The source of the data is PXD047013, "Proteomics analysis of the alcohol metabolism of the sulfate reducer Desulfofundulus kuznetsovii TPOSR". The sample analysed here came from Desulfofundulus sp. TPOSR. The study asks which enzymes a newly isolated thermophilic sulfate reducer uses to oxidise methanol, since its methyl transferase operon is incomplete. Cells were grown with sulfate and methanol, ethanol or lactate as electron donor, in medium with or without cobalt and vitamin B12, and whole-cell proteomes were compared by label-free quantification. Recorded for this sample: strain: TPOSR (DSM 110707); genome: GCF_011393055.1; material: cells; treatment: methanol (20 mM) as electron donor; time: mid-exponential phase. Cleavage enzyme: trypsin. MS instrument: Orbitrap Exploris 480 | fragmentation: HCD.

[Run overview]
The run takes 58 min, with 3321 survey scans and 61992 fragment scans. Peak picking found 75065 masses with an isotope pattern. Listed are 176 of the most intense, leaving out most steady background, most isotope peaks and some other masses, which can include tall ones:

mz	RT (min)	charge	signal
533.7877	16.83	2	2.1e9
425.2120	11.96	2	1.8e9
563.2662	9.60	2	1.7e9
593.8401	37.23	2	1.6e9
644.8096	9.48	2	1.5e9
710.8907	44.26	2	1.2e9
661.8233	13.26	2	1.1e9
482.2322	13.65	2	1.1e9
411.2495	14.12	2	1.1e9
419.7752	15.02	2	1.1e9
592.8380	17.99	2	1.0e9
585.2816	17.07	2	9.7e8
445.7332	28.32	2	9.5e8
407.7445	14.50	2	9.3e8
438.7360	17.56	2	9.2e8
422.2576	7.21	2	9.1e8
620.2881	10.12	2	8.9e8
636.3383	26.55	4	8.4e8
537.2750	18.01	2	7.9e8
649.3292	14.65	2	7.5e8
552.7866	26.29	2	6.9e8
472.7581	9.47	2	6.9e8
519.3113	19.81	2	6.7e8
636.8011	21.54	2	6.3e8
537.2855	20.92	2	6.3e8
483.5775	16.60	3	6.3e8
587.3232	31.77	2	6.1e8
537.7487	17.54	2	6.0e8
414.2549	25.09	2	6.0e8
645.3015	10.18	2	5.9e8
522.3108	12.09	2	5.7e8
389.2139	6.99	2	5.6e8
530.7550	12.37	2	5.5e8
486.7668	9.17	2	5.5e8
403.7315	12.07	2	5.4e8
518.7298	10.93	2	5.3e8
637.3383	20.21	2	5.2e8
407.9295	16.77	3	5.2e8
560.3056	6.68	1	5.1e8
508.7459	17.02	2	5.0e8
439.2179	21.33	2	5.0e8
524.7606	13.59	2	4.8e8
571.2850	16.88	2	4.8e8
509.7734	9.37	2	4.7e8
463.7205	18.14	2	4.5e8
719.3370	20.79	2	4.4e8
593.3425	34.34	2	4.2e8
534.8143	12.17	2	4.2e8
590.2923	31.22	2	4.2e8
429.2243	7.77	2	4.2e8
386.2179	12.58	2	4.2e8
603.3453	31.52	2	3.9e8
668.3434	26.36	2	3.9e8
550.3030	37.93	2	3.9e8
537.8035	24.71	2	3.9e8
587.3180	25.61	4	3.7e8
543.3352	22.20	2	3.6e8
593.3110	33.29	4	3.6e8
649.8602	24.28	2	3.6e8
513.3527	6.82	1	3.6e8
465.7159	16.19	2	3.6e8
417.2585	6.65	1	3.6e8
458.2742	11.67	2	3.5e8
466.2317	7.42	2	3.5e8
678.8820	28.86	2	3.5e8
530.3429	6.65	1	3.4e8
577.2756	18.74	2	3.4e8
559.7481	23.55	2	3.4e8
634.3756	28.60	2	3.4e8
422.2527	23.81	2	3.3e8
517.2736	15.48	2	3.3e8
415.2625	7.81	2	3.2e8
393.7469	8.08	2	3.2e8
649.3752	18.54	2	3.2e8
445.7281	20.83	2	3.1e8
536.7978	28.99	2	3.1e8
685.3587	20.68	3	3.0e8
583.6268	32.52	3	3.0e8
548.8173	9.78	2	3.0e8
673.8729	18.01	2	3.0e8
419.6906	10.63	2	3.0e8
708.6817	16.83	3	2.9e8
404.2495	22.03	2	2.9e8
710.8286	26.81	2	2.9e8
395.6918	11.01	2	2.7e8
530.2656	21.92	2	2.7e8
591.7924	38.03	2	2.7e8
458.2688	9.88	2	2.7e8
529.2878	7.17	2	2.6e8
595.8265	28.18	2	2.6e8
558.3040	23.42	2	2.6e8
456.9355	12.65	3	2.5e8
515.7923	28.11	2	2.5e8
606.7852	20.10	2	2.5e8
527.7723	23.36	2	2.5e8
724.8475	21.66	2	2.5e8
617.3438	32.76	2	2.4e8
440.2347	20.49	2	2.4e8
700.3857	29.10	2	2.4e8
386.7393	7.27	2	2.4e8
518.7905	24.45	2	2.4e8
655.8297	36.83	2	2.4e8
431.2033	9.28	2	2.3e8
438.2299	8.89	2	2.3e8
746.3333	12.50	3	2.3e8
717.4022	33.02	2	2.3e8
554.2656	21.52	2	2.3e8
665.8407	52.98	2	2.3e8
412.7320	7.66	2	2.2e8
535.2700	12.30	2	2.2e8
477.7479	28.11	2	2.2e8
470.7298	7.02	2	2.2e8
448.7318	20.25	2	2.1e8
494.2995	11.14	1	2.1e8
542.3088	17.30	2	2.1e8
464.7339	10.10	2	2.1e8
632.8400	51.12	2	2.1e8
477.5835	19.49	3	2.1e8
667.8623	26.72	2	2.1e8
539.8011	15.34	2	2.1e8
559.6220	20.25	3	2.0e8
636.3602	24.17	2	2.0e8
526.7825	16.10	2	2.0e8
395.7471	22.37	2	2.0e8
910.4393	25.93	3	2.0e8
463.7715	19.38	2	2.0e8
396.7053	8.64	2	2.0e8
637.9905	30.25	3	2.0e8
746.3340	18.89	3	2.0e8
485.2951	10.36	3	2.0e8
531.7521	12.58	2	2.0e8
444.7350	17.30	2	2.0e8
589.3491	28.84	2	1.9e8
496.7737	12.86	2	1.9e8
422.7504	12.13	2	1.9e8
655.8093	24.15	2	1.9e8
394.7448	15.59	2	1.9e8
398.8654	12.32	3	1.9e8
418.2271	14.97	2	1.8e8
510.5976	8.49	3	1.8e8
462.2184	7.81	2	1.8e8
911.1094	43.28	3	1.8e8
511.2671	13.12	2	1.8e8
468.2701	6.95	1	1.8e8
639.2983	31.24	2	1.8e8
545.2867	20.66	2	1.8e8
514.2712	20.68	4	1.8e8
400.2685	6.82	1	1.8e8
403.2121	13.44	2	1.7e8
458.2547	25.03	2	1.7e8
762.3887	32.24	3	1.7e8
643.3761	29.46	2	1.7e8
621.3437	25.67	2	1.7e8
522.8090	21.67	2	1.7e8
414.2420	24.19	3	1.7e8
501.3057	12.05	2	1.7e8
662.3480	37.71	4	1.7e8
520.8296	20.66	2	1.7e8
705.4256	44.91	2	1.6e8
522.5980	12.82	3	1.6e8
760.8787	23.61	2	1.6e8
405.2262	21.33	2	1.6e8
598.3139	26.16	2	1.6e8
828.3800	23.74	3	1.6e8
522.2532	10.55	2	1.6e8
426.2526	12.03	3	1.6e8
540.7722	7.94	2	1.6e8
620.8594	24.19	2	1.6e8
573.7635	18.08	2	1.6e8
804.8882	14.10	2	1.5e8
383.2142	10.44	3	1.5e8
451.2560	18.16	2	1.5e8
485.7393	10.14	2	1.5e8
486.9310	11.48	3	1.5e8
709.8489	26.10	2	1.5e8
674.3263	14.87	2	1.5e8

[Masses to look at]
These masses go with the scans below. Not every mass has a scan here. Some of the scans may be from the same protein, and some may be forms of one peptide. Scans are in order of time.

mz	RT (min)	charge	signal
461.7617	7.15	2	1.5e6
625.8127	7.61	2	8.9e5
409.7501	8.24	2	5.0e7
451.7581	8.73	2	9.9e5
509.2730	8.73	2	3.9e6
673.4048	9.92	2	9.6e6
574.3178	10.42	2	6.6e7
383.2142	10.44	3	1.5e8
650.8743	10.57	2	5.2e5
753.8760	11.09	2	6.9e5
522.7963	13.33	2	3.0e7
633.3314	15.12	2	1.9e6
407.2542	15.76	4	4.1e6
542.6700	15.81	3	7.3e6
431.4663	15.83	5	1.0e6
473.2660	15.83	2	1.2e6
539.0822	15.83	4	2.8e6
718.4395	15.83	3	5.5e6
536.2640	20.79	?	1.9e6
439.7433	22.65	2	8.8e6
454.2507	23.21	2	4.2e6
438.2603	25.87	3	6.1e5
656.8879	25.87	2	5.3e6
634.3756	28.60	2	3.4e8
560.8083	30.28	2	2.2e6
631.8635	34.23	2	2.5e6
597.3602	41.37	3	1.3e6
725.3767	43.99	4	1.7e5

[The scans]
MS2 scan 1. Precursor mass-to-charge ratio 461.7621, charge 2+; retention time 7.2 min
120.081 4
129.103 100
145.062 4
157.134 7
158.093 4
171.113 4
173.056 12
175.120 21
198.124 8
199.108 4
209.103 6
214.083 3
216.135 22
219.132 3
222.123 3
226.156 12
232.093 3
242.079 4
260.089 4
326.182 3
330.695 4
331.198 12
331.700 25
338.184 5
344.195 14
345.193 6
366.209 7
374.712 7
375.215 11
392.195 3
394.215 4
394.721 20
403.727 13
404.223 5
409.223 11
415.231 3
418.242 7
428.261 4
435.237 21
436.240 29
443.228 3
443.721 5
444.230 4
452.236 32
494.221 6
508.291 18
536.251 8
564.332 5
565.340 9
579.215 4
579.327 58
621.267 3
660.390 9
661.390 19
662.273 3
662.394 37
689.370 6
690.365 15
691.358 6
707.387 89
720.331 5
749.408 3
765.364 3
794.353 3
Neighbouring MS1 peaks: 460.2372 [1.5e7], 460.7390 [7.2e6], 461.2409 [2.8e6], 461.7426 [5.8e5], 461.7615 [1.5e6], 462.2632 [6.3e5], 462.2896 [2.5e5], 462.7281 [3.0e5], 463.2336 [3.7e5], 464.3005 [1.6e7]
Fragment annotation: y1 at 175.120, y2 at 338.184, y3 at 409.223, y4 at 508.291, y5 at 579.327, y6 at 707.387, y7++ at 418.242, b2 at 216.135, b3 at 344.195, b4 at 415.231, y1-NH3 at 158.093, y3-NH3 at 392.195, y6-NH3 at 690.365, b2-H2O at 198.124, b2-NH3 at 199.108, b3-H2O at 326.182
Rank 1: SKQAVAYR - 99%
Source protein: ATP synthase subunit alpha (atpA, A0A1M6HP06, Desulfofundulus thermosubterraneus)

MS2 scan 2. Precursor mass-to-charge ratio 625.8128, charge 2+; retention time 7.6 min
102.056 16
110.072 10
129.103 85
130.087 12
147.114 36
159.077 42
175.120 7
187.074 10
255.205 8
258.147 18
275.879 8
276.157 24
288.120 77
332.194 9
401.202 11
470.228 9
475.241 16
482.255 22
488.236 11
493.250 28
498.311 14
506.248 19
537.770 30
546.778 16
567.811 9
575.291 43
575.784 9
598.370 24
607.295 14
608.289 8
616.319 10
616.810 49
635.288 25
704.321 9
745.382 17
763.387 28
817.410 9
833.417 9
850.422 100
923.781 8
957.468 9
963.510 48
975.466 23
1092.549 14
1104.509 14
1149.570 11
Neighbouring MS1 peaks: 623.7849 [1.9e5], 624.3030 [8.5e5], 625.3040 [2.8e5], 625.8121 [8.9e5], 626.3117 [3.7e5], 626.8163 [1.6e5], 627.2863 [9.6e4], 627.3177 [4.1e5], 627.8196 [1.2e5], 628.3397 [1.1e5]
Fragment annotation: y1 at 147.114, y2 at 276.157, y4 at 506.248, y5 at 635.288, y6 at 763.387, y7 at 850.422, y8 at 963.510, y8++ at 482.255, y9 at 1092.549, y9++ at 546.778, y10 at 1149.570, y10++ at 575.291, b2 at 159.077, b3 at 288.120, b4 at 401.202, b5 at 488.236, b7 at 745.382, b9 at 975.466, b10 at 1104.509, y1-H2O at 129.103, y1-NH3 at 130.087, y2-H2O at 258.147, y9-H2O++ at 537.770, b5-H2O at 470.228, b9-H2O at 957.468, prec-H2O++ at 616.810, internal GE at 187.074, Imm-E at 102.056
Rank 1: TGELSKETEEK - 99%
Source protein: ATP synthase subunit alpha (atpA, A0A1M6HP06, Desulfofundulus thermosubterraneus)

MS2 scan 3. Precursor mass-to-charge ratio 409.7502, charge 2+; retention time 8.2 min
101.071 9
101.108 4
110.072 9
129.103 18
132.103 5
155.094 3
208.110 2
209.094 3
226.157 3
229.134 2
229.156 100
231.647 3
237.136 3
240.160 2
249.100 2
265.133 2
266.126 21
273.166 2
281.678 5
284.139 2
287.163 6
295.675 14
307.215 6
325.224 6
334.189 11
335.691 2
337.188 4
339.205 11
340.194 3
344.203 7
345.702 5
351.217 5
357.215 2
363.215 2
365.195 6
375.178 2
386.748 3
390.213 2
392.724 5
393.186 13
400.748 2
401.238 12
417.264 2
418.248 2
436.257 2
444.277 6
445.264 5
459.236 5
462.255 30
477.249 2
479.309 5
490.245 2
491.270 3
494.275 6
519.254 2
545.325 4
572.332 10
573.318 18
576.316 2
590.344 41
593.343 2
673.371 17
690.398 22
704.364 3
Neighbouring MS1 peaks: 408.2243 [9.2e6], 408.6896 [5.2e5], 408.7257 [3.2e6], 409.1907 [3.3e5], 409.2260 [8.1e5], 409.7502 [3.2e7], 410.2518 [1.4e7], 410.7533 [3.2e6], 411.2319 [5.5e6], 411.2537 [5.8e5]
Fragment annotation: y1 at 132.103, y2 at 229.156, y3 at 357.215, y4 at 494.275, y5 at 593.343, y6 at 690.398, y6++ at 345.702, b2 at 226.157, b3 at 325.224, b4++ at 231.647, b5 at 590.344, b5++ at 295.675, b6++ at 344.203, y3-H2O at 339.205, y4-NH3 at 477.249, y5-NH3 at 576.316, y6-NH3 at 673.371, y6-NH3++ at 337.188, b3-H2O at 307.215, b4-H2O at 444.277, b5-H2O at 572.332, b5-NH3 at 573.318, b5-NH3++ at 287.163, b6-NH3++ at 335.691, a1 at 101.108, prec-H2O++ at 400.748, prec-NH3++ at 401.238, internal VH at 237.136, internal HQ at 266.126, internal PVH at 334.189, internal VHQ at 365.195, Imm-Q at 101.071, Imm-H at 110.072
Rank 1: KPVHQPL - 99%
Source protein: ATP synthase subunit alpha (atpA, A0A1M6HP06, Desulfofundulus thermosubterraneus)

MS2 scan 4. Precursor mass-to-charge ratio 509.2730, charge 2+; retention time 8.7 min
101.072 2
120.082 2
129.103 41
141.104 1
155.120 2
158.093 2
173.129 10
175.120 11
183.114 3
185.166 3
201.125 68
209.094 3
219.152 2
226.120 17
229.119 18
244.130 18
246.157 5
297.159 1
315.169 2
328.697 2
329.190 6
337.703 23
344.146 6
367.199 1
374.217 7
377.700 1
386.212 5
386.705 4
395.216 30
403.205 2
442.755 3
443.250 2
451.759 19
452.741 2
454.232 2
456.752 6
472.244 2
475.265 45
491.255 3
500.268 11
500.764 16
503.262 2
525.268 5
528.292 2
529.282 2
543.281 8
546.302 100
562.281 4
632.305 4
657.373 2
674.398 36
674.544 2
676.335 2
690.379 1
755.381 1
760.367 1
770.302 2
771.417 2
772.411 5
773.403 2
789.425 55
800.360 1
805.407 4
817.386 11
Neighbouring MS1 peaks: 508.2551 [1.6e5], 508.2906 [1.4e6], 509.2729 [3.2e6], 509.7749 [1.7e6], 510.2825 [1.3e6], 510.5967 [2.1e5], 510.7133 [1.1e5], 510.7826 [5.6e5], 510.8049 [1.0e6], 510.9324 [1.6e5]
Fragment annotation: y1 at 175.120, y2 at 246.157, y3 at 374.217, y4 at 475.265, y5 at 546.302, y6 at 674.398, y6++ at 337.703, y7 at 789.425, y7++ at 395.216, y8++ at 451.759, b2 at 229.119, b3 at 344.146, b4 at 472.244, b5 at 543.281, y1-NH3 at 158.093, y5-H2O at 528.292, y6-NH3 at 657.373, y6-H2O++ at 328.697, y6-NH3++ at 329.190, y7-H2O at 771.417, y7-H2O++ at 386.212, y7-NH3++ at 386.705, y8-H2O++ at 442.755, y8-NH3++ at 443.250, b4-H2O at 454.232, b5-H2O at 525.268, a2 at 201.125, prec-H2O++ at 500.268, prec-NH3++ at 500.764, internal DK at 244.130, internal DKA at 315.169, Imm-Q at 101.072
Rank 1: DLDKATQAR - 99%
Source protein: ATP synthase subunit alpha (atpA, A0A1M6HP06, Desulfofundulus thermosubterraneus)

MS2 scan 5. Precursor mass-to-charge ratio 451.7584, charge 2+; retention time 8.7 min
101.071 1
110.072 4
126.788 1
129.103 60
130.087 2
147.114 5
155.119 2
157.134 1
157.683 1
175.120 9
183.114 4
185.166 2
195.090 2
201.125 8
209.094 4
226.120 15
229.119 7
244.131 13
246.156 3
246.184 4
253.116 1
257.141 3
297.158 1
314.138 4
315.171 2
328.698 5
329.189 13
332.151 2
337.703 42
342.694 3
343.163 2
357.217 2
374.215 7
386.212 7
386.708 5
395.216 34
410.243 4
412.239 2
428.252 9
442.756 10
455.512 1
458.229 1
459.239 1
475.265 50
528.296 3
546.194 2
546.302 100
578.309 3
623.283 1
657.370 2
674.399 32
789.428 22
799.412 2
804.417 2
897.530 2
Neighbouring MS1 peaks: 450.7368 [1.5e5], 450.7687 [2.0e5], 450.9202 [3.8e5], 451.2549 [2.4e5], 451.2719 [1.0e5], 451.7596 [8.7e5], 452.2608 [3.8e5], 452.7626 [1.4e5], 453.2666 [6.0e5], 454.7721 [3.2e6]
Compared with scan 4, the neutral mass is about 115.03 Da lighter. The two peak together, so the shorter may have broken off the longer in the ion source. Shared peaks include scan 4's y2, y3, y4, y5, y6, y6++, y7 and y7++. Shifted by that mass: scan 4's b3 to 229.119 (b2 here), b4 to 357.217 (b3 here), b5 to 428.252 (b4 here).
Fragment annotation: y1 at 175.120, y2 at 246.156, y3 at 374.215, y4 at 475.265, y5 at 546.302, y6 at 674.399, y6++ at 337.703, y7 at 789.428, y7++ at 395.216, b2 at 229.119, b3 at 357.217, b4 at 428.252, b6 at 657.370, y5-H2O at 528.296, y6-H2O++ at 328.698, y6-NH3++ at 329.189, y7-H2O++ at 386.212, y7-NH3++ at 386.708, b4-H2O at 410.243, a2 at 201.125, prec-H2O++ at 442.756, internal DK at 244.131, Imm-Q at 101.071
Rank 1: LDKATQAR - 99%
Source protein: ATP synthase subunit alpha (atpA, A0A1M6HP06, Desulfofundulus thermosubterraneus)

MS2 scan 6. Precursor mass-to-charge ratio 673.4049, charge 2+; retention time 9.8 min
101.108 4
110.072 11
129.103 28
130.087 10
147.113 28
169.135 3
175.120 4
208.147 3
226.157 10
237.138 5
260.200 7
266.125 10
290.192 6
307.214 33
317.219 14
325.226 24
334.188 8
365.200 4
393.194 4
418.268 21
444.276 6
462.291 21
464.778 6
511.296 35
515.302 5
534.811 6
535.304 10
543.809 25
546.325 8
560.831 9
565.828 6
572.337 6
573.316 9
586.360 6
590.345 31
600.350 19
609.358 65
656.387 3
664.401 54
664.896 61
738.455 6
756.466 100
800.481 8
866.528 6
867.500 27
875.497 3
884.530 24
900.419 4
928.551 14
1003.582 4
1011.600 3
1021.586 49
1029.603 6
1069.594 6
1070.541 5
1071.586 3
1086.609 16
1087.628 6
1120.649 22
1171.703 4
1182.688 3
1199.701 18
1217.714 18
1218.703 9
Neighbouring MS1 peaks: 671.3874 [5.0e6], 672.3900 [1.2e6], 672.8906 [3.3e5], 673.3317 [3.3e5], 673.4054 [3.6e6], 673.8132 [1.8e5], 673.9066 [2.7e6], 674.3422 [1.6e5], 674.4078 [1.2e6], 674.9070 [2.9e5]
Against scan 3, this peptide measures about 527.31 Da heavier. Shared peaks include scan 3's b2, b3 and b5. Shifted by that mass: scan 3's y2 to 756.466 (y7 here), y3 to 884.530 (y8 here), y4 to 1021.586 (y9 here), y5 to 1120.649 (y10 here), y6 to 1217.714 (y11 here).
Fragment annotation: y1 at 147.113, y2 at 260.200, y3 at 317.219, y4 at 418.268, y5 at 546.325, y7 at 756.466, y8 at 884.530, y9 at 1021.586, y9++ at 511.296, y10 at 1120.649, y10++ at 560.831, y11 at 1217.714, y11++ at 609.358, b2 at 226.157, b3 at 325.226, b4 at 462.291, b5 at 590.345, b7 at 800.481, b8 at 928.551, b8++ at 464.778, b9 at 1029.603, b9++ at 515.302, b10 at 1086.609, b10++ at 543.809, b11 at 1199.701, b11++ at 600.350, y1-H2O at 129.103, y1-NH3 at 130.087, y7-H2O at 738.455, y8-H2O at 866.528, y8-NH3 at 867.500, y9-H2O at 1003.582, b2-H2O at 208.147, b3-H2O at 307.214, b4-H2O at 444.276, b5-H2O at 572.337, b5-NH3 at 573.316, b9-H2O at 1011.600, b10-NH3 at 1069.594, b10-H2O++ at 534.811, b10-NH3++ at 535.304, b11-NH3 at 1182.688, a1 at 101.108, a11 at 1171.703, prec-H2O++ at 664.401, prec-NH3++ at 664.896, internal VH at 237.138, internal HQ at 266.125, internal PVH at 334.188, Imm-H at 110.072
Rank 1: KPVHQPLQTGLK - 99%
Source protein: ATP synthase subunit alpha (atpA, A0A1M6HP06, Desulfofundulus thermosubterraneus)

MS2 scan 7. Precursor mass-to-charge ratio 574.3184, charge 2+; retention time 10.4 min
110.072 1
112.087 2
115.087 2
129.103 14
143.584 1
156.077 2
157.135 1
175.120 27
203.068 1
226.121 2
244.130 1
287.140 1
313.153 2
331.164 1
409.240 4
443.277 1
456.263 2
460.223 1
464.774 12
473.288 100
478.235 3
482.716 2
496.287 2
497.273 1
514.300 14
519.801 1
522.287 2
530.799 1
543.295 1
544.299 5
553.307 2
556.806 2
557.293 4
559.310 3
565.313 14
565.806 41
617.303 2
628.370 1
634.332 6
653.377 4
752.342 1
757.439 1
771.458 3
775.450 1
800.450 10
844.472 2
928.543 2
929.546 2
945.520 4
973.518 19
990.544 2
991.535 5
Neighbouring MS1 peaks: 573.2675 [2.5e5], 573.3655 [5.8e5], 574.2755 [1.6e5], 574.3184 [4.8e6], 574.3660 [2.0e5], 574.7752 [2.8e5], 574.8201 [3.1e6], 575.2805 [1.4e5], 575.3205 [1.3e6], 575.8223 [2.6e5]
Fragment annotation: y1 at 175.120, y4 at 514.300, y6++ at 409.240, y7++ at 473.288, y8++ at 530.799, b2 at 203.068, b3 at 331.164, b4 at 478.235, b5 at 634.332, b7 at 844.472, b8 at 973.518, y2-NH3 at 287.140, y4-H2O at 496.287, y4-NH3 at 497.273, y5-NH3 at 653.377, y6-NH3 at 800.450, y7-NH3 at 928.543, y7-NH3++ at 464.774, y8-NH3++ at 522.287, b3-H2O at 313.153, b4-H2O at 460.223, b5-NH3 at 617.303, a8 at 945.520, prec-H2O++ at 565.313, prec-NH3++ at 565.806, internal DK at 244.130, Imm-R-NH3 at 112.087
Rank 1: SDKFRPIER - 99%
Source protein: ATP synthase subunit alpha (atpA, A0A1M6HP06, Desulfofundulus thermosubterraneus)

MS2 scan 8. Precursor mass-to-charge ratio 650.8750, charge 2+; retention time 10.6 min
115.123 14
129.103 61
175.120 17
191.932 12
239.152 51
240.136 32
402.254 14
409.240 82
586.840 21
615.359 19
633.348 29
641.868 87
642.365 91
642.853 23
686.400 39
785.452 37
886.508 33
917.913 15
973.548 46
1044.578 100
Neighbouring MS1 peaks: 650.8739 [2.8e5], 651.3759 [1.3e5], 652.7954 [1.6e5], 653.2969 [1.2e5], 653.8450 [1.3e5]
Fragment annotation: y1 at 175.120, y5 at 615.359, y6 at 686.400, y7 at 785.452, y8 at 886.508, y9 at 973.548, y10 at 1044.578, y11++ at 586.840, b2-H2O at 239.152, b2-NH3 at 240.136, prec-H2O++ at 641.868, prec-NH3++ at 642.365
Rank 1: QKASTVANVVQR - 99%
Source protein: ATP synthase subunit alpha (atpA, A0A1M6HP06, Desulfofundulus thermosubterraneus)

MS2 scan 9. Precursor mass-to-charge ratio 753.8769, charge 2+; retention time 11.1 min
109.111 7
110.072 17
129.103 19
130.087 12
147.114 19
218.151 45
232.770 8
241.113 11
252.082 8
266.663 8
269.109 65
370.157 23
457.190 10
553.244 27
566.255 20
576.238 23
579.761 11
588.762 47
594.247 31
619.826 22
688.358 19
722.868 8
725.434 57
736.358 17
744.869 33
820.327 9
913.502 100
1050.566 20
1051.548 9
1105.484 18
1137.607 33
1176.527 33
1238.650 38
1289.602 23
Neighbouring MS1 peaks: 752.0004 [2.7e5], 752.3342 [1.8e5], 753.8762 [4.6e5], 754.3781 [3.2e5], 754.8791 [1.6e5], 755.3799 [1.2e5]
Fragment annotation: y1 at 147.114, y2 at 218.151, y9 at 913.502, y10 at 1050.566, y11 at 1137.607, y12 at 1238.650, y12++ at 619.826, y13++ at 688.358, b2 at 269.109, b3 at 370.157, b4 at 457.190, b5 at 594.247, b10 at 1105.484, b10++ at 553.244, b11 at 1176.527, b11++ at 588.762, b12 at 1289.602, y1-H2O at 129.103, y1-NH3 at 130.087, b5-H2O at 576.238, b11-H2O++ at 579.761, a2 at 241.113, a5 at 566.255, prec-H2O++ at 744.869, Imm-H at 110.072
Rank 1: MHTSHPEVGEAIAK - 99%
Source protein: ATP synthase subunit alpha (atpA, A0A1M6HP06, Desulfofundulus thermosubterraneus)

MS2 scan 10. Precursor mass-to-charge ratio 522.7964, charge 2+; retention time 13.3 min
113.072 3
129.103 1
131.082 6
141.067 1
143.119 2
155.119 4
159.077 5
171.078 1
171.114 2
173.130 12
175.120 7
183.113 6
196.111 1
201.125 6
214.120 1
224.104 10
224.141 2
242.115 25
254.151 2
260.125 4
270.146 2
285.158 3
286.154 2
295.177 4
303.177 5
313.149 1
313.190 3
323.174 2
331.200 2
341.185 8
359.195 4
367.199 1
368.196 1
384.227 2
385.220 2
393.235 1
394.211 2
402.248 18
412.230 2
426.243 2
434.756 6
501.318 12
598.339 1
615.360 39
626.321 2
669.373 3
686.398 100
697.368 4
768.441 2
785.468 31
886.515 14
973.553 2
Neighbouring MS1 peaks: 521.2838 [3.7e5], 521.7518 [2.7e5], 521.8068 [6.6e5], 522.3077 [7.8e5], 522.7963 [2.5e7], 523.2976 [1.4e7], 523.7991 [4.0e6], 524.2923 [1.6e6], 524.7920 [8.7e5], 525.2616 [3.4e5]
Compared with scan 8, the neutral mass is about 256.16 Da lighter. Recurring here: that scan's y1, y5, y6, y7, y8 and y9.
Fragment annotation: y1 at 175.120, y2 at 303.177, y3 at 402.248, y4 at 501.318, y5 at 615.360, y6 at 686.398, y7 at 785.468, y7++ at 393.235, y8 at 886.515, y9 at 973.553, b2 at 159.077, b3 at 260.125, b4 at 359.195, y2-NH3 at 286.154, y3-NH3 at 385.220, y5-NH3 at 598.339, y6-NH3 at 669.373, y7-NH3 at 768.441, y8-H2O++ at 434.756, b2-H2O at 141.067, b3-H2O at 242.115, b4-H2O at 341.185, b7-NH3 at 626.321, a2 at 131.082, a4 at 331.200, internal VA-CO at 143.119, internal VA at 171.114, internal TV-CO at 173.130, internal TV-H2O at 183.113, internal TV at 201.125, internal NV at 214.120, internal VAN at 285.158, internal NVV at 313.190, internal VANV at 384.227
Rank 1: ASTVANVVQR - 99%
Source protein: ATP synthase subunit alpha (atpA, A0A1M6HP06, Desulfofundulus thermosubterraneus)

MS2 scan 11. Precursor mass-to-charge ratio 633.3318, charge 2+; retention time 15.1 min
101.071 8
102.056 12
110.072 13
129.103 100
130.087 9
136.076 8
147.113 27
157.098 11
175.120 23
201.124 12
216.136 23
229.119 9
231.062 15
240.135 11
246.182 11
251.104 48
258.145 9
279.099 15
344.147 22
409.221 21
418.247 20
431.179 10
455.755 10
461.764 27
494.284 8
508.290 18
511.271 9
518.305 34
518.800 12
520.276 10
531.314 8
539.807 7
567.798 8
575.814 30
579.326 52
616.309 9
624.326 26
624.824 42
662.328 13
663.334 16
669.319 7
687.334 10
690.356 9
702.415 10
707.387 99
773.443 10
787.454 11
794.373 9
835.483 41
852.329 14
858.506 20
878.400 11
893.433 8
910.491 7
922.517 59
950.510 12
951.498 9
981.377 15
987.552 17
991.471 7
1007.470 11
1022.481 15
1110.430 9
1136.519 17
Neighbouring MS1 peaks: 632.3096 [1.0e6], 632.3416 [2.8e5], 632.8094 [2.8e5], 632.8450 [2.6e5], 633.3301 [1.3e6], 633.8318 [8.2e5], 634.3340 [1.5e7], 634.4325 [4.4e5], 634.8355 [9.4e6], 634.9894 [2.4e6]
Against scan 1, the neutral mass is about 343.14 Da heavier. The peaks in common include that scan's y1, y3, y4, y5, y6 and y7++. Moved by the same mass: scan 1's b3 to 687.334 (b6 here).
Fragment annotation: y1 at 175.120, y3 at 409.221, y4 at 508.290, y5 at 579.326, y6 at 707.387, y7 at 835.483, y7++ at 418.247, y8 at 922.517, y8++ at 461.764, y9++ at 518.305, y10++ at 575.814, b2 at 231.062, b3 at 344.147, b4 at 431.179, b6 at 687.334, y6-NH3 at 690.356, b6-H2O at 669.319, prec-H2O++ at 624.326, prec-NH3++ at 624.824, internal LS at 201.124, internal SK at 216.136, internal DL at 229.119, Imm-Q at 101.071, Imm-Y at 136.076
Rank 1: DDLSKQAVAYR - 99%
Source protein: ATP synthase subunit alpha (atpA, A0A1M6HP06, Desulfofundulus thermosubterraneus)

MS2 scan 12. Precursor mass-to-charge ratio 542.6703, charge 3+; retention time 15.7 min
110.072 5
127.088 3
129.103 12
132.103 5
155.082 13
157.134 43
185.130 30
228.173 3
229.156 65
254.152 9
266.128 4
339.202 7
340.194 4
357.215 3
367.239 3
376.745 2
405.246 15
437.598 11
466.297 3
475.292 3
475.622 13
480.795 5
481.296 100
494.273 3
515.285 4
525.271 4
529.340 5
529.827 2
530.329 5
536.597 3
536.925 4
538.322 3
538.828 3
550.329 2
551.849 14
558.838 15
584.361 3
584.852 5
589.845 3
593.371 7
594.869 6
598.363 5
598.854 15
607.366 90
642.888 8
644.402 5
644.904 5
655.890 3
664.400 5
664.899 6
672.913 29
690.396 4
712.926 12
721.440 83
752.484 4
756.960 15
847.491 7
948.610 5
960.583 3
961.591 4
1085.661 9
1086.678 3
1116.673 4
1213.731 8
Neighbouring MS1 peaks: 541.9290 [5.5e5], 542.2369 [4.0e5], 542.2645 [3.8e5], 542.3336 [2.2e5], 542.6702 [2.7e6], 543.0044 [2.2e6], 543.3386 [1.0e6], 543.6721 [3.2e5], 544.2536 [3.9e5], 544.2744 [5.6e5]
Compared with scan 3, the neutral mass is about 807.50 Da heavier. Recurring here: that scan's y1, y2, y3, y4 and y6.
Fragment annotation: y1 at 132.103, y2 at 229.156, y3 at 357.215, y4 at 494.273, y6 at 690.396, y9++ at 538.322, y10++ at 594.869, y11++ at 644.402, y12++ at 672.913, y13++ at 721.440, y13+++ at 481.296, y14++ at 756.960, b2 at 185.130, b4 at 339.202, y12-NH3++ at 664.400, y13-NH3++ at 712.926, a2 at 157.134, internal PG-CO at 127.088, internal PG at 155.082, internal PGV at 254.152, internal HQ at 266.128, internal PGVI at 367.239, Imm-H at 110.072, y9++ 13C at 538.828, y11++ 13C at 644.904, y12-NH3++ 13C at 664.899
Rank 1: IAPGVITRKPVHQPL - 99%
Source protein: ATP synthase subunit alpha (atpA, A0A1M6HP06, Desulfofundulus thermosubterraneus)

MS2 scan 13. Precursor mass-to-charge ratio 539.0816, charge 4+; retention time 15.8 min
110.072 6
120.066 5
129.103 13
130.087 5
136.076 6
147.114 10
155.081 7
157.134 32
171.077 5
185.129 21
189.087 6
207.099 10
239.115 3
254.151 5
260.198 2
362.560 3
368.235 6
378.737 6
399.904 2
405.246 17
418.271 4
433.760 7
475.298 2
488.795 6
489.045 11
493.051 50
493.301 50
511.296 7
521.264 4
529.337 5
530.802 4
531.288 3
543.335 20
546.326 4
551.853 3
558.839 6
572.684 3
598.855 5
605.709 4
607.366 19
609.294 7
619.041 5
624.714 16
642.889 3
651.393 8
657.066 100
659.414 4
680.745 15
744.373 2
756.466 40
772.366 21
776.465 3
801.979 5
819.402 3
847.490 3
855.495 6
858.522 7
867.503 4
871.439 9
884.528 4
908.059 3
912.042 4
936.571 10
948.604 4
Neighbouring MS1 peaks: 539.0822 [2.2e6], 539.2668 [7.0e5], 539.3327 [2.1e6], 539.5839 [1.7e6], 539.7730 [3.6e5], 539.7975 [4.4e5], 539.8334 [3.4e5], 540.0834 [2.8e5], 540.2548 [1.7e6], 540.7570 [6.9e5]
Against scan 12, the neutral mass is about 527.31 Da heavier. The two peak together, so the shorter may have broken off the longer in the ion source. The peaks in common include scan 12's b2. Moved by the same mass, divided by the ion's charge: that scan's y1 to 659.414 (y6 here), y2 to 756.466 (y7 here), y3 to 884.528 (y8 here), y9++ to 801.979 (y14++ here), y10++ to 858.522 (y15++ here).
Fragment annotation: y1 at 147.114, y2 at 260.198, y4 at 418.271, y5 at 546.326, y6 at 659.414, y7 at 756.466, y7++ at 378.737, y8 at 884.528, y9++ at 511.296, y14++ at 801.979, y15++ at 858.522, y15+++ at 572.684, y16++ at 908.059, y16+++ at 605.709, y17++ at 936.571, y17+++ at 624.714, y18+++ at 657.066, y18++++ at 493.051, y19+++ at 680.745, b2 at 185.129, y1-H2O at 129.103, y1-NH3 at 130.087, y8-NH3 at 867.503, y8-H2O++ at 433.760, a2 at 157.134, internal PG at 155.081, internal PGV at 254.151, Imm-H at 110.072, y18++++ 13C at 493.301
Rank 1: IAPGVITRKPVHQPLQTGLK - 99%
Source protein: ATP synthase subunit alpha (atpA, A0A1M6HP06, Desulfofundulus thermosubterraneus)

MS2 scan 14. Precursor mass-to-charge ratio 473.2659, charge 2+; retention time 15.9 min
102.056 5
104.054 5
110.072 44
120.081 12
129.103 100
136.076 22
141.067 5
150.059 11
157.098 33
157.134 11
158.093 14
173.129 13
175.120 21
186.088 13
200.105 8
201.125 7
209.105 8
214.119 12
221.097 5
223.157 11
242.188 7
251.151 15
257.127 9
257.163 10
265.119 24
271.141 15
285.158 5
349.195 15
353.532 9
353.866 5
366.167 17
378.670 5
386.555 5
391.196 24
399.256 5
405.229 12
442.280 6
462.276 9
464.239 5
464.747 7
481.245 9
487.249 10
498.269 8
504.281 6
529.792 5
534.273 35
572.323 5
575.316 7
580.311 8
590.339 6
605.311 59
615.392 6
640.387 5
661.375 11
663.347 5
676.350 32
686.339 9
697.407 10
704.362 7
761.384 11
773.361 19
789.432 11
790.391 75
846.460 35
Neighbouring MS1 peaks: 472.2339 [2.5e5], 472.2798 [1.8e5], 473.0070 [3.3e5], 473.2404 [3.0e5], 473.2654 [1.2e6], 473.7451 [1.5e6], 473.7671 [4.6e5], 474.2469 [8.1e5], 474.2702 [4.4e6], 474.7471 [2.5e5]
Fragment annotation: y1 at 150.059, y2 at 221.097, y3 at 349.195, y4 at 462.276, y5 at 590.339, y6 at 661.375, y8 at 789.432, y9 at 846.460, b2 at 157.098, b3 at 214.119, b4 at 285.158, b7-NH3 at 580.311, a2 at 129.103, a4 at 257.163, prec-NH3++ at 464.747, internal GGA at 186.088, internal GAA at 200.105, internal GGAA at 257.127, internal AAQ at 271.141, Imm-M at 104.054
Rank 1: VGGAAQIKAM - 99%
Source protein: ATP synthase subunit alpha (atpA, A0A1M6HP06, Desulfofundulus thermosubterraneus)

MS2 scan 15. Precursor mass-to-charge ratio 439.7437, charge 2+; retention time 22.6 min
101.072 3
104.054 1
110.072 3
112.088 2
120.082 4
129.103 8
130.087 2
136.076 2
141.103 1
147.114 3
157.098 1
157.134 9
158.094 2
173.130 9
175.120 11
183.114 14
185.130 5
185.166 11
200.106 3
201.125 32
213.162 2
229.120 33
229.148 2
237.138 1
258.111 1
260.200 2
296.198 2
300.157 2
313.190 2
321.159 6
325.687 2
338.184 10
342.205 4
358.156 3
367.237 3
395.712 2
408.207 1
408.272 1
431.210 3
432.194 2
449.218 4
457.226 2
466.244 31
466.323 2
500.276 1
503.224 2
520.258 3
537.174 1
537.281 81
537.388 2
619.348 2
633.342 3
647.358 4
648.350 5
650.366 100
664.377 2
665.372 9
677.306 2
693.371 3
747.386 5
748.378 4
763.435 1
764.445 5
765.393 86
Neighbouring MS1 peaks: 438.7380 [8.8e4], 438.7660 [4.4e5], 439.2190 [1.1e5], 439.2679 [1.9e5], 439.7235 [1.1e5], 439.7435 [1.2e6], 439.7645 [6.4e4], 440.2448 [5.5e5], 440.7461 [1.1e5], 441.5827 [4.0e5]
Fragment annotation: y1 at 175.120, y2 at 338.184, y3 at 466.244, y4 at 537.281, y5 at 650.366, y5++ at 325.687, y6 at 765.393, b2 at 229.120, b3 at 342.205, y1-NH3 at 158.094, y2-NH3 at 321.159, y3-NH3 at 449.218, y4-NH3 at 520.258, y5-NH3 at 633.342, y6-H2O at 747.386, a2 at 201.125, internal LA-CO at 157.134, internal LA at 185.130, internal AQ at 200.106, internal DLA at 300.157, internal LAQ at 313.190, Imm-Q at 101.072, Imm-R-NH3 at 112.088, Imm-Y at 136.076
Rank 1: LDLAQYR - 99%
Source protein: ATP synthase subunit alpha (atpA, A0A1M6HP06, Desulfofundulus thermosubterraneus)

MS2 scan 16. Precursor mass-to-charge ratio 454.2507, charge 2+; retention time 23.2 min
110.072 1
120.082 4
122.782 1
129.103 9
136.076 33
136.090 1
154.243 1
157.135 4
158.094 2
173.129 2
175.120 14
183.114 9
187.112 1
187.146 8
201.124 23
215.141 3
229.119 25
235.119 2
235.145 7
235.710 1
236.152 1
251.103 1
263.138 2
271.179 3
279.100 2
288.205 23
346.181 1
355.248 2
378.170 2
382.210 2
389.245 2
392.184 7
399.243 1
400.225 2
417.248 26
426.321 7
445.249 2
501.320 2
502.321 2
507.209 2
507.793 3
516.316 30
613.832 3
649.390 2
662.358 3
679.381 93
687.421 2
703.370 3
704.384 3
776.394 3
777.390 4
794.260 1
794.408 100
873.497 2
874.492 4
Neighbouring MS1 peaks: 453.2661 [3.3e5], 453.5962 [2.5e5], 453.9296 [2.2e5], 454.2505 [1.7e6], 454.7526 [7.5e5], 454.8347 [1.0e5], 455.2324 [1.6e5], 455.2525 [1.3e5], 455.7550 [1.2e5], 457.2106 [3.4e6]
Fragment annotation: y1 at 175.120, y2 at 288.205, y3 at 417.248, y4 at 516.316, y5 at 679.381, y6 at 794.408, b2 at 229.119, b3 at 392.184, y1-NH3 at 158.094, y2-NH3 at 271.179, y3-NH3 at 400.225, y5-NH3 at 662.358, y6-H2O at 776.394, a2 at 201.124, prec-H2O++ at 445.249, internal DY-CO at 251.103, internal DY at 279.100, internal DYV at 378.170, internal DYVE at 507.209, Imm-Y at 136.076
Rank 1: LDYVELR - 95%
Source protein: ATP-binding cassette domain-containing protein (GFC01_06485, A0A6N7IQW6, Desulfofundulus thermobenzoicus)

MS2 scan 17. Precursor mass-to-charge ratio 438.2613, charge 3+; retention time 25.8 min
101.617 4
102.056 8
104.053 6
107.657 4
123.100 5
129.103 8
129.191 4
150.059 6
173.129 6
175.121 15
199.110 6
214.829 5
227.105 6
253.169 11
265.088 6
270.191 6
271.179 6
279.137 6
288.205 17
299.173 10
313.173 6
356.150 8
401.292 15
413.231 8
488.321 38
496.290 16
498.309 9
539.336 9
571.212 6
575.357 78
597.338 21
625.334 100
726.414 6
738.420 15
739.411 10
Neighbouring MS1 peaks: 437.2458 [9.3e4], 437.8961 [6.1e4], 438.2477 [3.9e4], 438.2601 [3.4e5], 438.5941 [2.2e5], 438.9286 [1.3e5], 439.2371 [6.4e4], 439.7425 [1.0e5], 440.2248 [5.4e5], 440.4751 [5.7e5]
Fragment annotation: y1 at 175.121, y2 at 288.205, y3 at 401.292, y4 at 488.321, y5 at 575.357, b2 at 270.191, b4 at 496.290, b5 at 625.334, b5++ at 313.173, b6 at 738.420, b7++ at 413.231, y2-NH3 at 271.179, b2-NH3 at 253.169, a5 at 597.338, internal PE-CO at 199.110, internal PE at 227.105, internal PEE at 356.150, Imm-E at 102.056
Rank 1: LRPEEISSIIR - 99%
Source protein: a variant or close relative of ATP synthase subunit alpha (atpA, A0A1M6HP06, Desulfofundulus thermosubterraneus)

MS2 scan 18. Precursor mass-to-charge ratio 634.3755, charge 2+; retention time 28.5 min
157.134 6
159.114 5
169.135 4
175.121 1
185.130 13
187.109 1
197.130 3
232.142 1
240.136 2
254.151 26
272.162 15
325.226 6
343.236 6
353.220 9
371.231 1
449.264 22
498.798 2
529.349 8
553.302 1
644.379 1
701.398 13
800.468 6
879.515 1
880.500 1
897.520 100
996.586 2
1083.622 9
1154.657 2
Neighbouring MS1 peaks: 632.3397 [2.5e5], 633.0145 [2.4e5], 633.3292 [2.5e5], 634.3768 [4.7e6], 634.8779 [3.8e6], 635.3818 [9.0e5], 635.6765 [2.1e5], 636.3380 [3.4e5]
Fragment annotation: y1 at 175.121, y2 at 232.142, y5 at 529.349, y6 at 644.379, y7 at 701.398, y8 at 800.468, y9 at 897.520, y9++ at 449.264, y10 at 996.586, y10++ at 498.798, y11 at 1083.622, y12 at 1154.657, b2 at 185.130, b3 at 272.162, b4 at 371.231, y9-H2O at 879.515, y9-NH3 at 880.500, b3-H2O at 254.151, b4-H2O at 353.220, a2 at 157.134, a4 at 343.236, internal SV-CO at 159.114, internal VP-CO at 169.135, internal SV at 187.109, internal VP at 197.130, internal PVGDAL at 553.302
Rank 1: IASVPVGDALIGR - 99%
Source protein: ATP synthase subunit alpha (atpA, A0A1M6HP06, Desulfofundulus thermosubterraneus)

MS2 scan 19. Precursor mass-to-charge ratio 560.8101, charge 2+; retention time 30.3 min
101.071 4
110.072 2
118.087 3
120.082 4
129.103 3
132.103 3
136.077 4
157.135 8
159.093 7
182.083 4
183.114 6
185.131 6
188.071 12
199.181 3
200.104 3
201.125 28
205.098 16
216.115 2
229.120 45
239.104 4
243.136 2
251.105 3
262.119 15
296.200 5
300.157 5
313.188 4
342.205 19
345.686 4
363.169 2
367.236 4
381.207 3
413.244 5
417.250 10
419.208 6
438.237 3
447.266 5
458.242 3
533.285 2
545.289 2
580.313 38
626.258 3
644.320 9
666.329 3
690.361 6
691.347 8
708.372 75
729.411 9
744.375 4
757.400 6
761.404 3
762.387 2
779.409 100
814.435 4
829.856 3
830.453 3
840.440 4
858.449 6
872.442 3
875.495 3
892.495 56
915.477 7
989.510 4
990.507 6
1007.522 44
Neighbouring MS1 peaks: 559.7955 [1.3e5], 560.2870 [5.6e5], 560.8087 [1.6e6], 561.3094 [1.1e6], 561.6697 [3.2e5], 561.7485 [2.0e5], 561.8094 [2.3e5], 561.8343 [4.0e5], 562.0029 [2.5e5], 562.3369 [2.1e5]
Against scan 15, this peptide measures about 242.13 Da heavier. Shared peaks include scan 15's b2 and b3. Shifted by that mass: that scan's y1 to 417.250 (y3 here), y2 to 580.313 (y4 here), y3 to 708.372 (y5 here), y4 to 779.409 (y6 here), y5 to 892.495 (y7 here).
Fragment annotation: y1 at 132.103, y3 at 417.250, y4 at 580.313, y5 at 708.372, y6 at 779.409, y7 at 892.495, y8 at 1007.522, b2 at 229.120, b3 at 342.205, b4 at 413.244, b8 at 989.510, y2-H2O at 243.136, y5-H2O at 690.361, y5-NH3 at 691.347, y5-H2O++ at 345.686, y6-H2O at 761.404, y6-NH3 at 762.387, y6-H2O++ at 381.207, y7-NH3++ at 438.237, a2 at 201.125, internal LA-CO at 157.135, internal LA at 185.131, internal AQ at 200.104, internal DLA at 300.157, internal LAQ at 313.188, internal AQY at 363.169, Imm-Q at 101.071, Imm-Y at 136.077
Rank 1: LDLAQYREL - 90%
Source protein: ATP synthase subunit alpha (atpA, A0A1M6HP06, Desulfofundulus thermosubterraneus)

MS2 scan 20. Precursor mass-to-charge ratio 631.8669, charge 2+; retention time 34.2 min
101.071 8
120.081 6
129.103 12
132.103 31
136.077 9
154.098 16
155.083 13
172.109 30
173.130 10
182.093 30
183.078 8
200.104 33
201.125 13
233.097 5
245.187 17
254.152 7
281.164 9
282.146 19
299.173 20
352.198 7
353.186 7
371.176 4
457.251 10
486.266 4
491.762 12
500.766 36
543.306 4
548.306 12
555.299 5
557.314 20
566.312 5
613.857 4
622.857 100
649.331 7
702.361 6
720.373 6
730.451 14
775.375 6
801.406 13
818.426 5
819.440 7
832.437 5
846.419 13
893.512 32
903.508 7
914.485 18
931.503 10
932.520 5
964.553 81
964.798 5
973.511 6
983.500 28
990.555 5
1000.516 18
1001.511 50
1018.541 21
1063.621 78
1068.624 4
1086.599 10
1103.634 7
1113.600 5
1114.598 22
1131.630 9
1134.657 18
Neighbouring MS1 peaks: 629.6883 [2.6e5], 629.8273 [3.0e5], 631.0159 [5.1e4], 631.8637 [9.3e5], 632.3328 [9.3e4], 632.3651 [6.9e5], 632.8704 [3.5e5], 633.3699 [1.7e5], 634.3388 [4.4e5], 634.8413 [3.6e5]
Fragment annotation: y1 at 132.103, y2 at 245.187, y6 at 730.451, y7 at 893.512, y8 at 964.553, y9 at 1063.621, y10 at 1134.657, b2 at 200.104, b3 at 299.173, b7 at 818.426, b8 at 931.503, b9 at 1018.541, b10 at 1131.630, b10++ at 566.312, b2-H2O at 182.093, b2-NH3 at 183.078, b3-H2O at 281.164, b3-NH3 at 282.146, b4-H2O at 352.198, b4-NH3 at 353.186, b8-NH3 at 914.485, b8-H2O++ at 457.251, b9-H2O at 1000.516, b9-NH3 at 1001.511, b9-H2O++ at 500.766, b10-H2O at 1113.600, b10-NH3 at 1114.598, b10-H2O++ at 557.314, a1 at 101.071, a2 at 172.109, a8 at 903.508, a10 at 1103.634, prec-H2O++ at 622.857, internal LS-CO at 173.130, internal LS at 201.125, internal RELS at 486.266, Imm-Y at 136.077
Rank 1: QAVAYRELSLL - 90%
Source protein: ATP synthase subunit alpha (atpA, A0A1M6HP06, Desulfofundulus thermosubterraneus)

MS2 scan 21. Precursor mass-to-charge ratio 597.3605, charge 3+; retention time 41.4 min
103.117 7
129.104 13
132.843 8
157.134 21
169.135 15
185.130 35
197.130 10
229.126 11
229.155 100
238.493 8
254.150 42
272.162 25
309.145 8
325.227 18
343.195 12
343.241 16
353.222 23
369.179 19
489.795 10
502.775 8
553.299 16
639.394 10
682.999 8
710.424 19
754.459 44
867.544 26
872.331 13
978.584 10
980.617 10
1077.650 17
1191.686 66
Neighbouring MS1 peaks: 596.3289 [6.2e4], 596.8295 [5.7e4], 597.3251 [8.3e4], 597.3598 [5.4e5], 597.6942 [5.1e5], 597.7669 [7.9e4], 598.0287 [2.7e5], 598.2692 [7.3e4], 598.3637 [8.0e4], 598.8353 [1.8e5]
Compared with scan 18, this peptide measures about 522.32 Da heavier. The peaks in common include that scan's b2 and b3. Shifted by that mass, divided by the ion's charge: that scan's y2 to 754.459 (y7 here), y9++ to 710.424 (y14++ here).
Fragment annotation: y2 at 229.155, y3 at 343.195, y7 at 754.459, y8 at 867.544, y9 at 980.617, y14++ at 710.424, b2 at 185.130, b3 at 272.162, b3-H2O at 254.150, b4-H2O at 353.222, a2 at 157.134, internal VP-CO at 169.135, internal VP at 197.130, internal PVGD at 369.179, internal PVGDAL at 553.299
Rank 1: IASVPVGDALIGRVVNPL - 90%
Source protein: ATP synthase subunit alpha (atpA, A0A1M6HP06, Desulfofundulus thermosubterraneus)

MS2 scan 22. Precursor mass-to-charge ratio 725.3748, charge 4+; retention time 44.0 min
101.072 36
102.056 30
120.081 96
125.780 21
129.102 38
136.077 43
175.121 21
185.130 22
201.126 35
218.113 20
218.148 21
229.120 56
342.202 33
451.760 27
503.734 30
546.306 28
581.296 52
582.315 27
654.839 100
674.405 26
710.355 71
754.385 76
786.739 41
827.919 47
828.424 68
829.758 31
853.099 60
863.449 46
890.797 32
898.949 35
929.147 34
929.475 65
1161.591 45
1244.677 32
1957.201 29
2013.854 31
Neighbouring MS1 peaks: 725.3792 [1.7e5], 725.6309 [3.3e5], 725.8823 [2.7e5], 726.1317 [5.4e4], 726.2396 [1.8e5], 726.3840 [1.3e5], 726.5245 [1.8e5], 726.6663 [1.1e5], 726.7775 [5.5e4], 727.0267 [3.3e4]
Compared with scan 4, this peptide measures about 1880.94 Da heavier. Shared peaks include that scan's y1, y5, y6 and y8++.
Fragment annotation: y1 at 175.121, y5 at 546.306, y6 at 674.405, y8++ at 451.760, y11 at 1161.591, y11++ at 581.296, y12++ at 654.839, y14++ at 754.385, y15++ at 827.919, y16++ at 863.449, y17++ at 898.949, y21+++ at 786.739, y23+++ at 853.099, y24+++ at 890.797, y25+++ at 929.147, b2 at 229.120, b3 at 342.202, b11 at 1244.677, y13-NH3++ at 710.355, a2 at 201.126, internal LA at 185.130, Imm-Q at 101.072, Imm-E at 102.056, Imm-F at 120.081, Imm-Y at 136.077, y15++ 13C at 828.424, y25+++ 13C at 929.475
Rank 1: LDLAQYRELAAFAQFGSDLDKATQAR - 90%
Source protein: ATP synthase subunit alpha (atpA, A0A1M6HP06, Desulfofundulus thermosubterraneus)

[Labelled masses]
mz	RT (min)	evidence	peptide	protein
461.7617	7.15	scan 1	SKQAVAYR	atpA
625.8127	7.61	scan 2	TGELSKETEEK	atpA
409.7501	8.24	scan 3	KPVHQPL	atpA
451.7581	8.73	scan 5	LDKATQAR	atpA
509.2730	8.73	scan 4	DLDKATQAR	atpA
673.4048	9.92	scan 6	KPVHQPLQTGLK	atpA
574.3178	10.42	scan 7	SDKFRPIER	atpA
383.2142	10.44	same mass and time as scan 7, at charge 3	SDKFRPIER	atpA
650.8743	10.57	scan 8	QKASTVANVVQR	atpA
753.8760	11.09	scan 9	MHTSHPEVGEAIAK	atpA
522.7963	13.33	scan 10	ASTVANVVQR	atpA
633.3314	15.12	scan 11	DDLSKQAVAYR	atpA
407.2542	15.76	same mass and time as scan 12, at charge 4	IAPGVITRKPVHQPL	atpA
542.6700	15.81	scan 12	IAPGVITRKPVHQPL	atpA
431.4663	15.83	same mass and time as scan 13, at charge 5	IAPGVITRKPVHQPLQTGLK	atpA
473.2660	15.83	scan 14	VGGAAQIKAM	atpA
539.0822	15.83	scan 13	IAPGVITRKPVHQPLQTGLK	atpA
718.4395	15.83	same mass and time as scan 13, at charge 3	IAPGVITRKPVHQPLQTGLK	atpA
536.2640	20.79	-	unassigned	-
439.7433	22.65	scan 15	LDLAQYR	atpA
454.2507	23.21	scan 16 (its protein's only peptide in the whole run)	LDYVELR	ATP-binding cassette domain-containing protein (A0A6N7IQW6) (rests on one peptide)
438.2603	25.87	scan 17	LRPEEISSIIR	a variant or close relative of atpA
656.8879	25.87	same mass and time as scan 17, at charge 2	LRPEEISSIIR	a variant or close relative of atpA
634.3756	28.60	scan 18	IASVPVGDALIGR	atpA
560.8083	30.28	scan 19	LDLAQYREL	atpA
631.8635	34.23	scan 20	QAVAYRELSLL	atpA
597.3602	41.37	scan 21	IASVPVGDALIGRVVNPL	atpA
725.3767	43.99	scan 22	LDLAQYRELAAFAQFGSDLDKATQAR	atpA

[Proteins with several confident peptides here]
- Scans 1, 2, 3, 4, 5, 6, 7, 8, 9, 10, 11, 12, 13, 14, 15, 17, 18, 19, 20, 21 and 22: 21 peptides of ATP synthase subunit alpha (atpA, A0A1M6HP06, Desulfofundulus thermosubterraneus) or of its close relatives.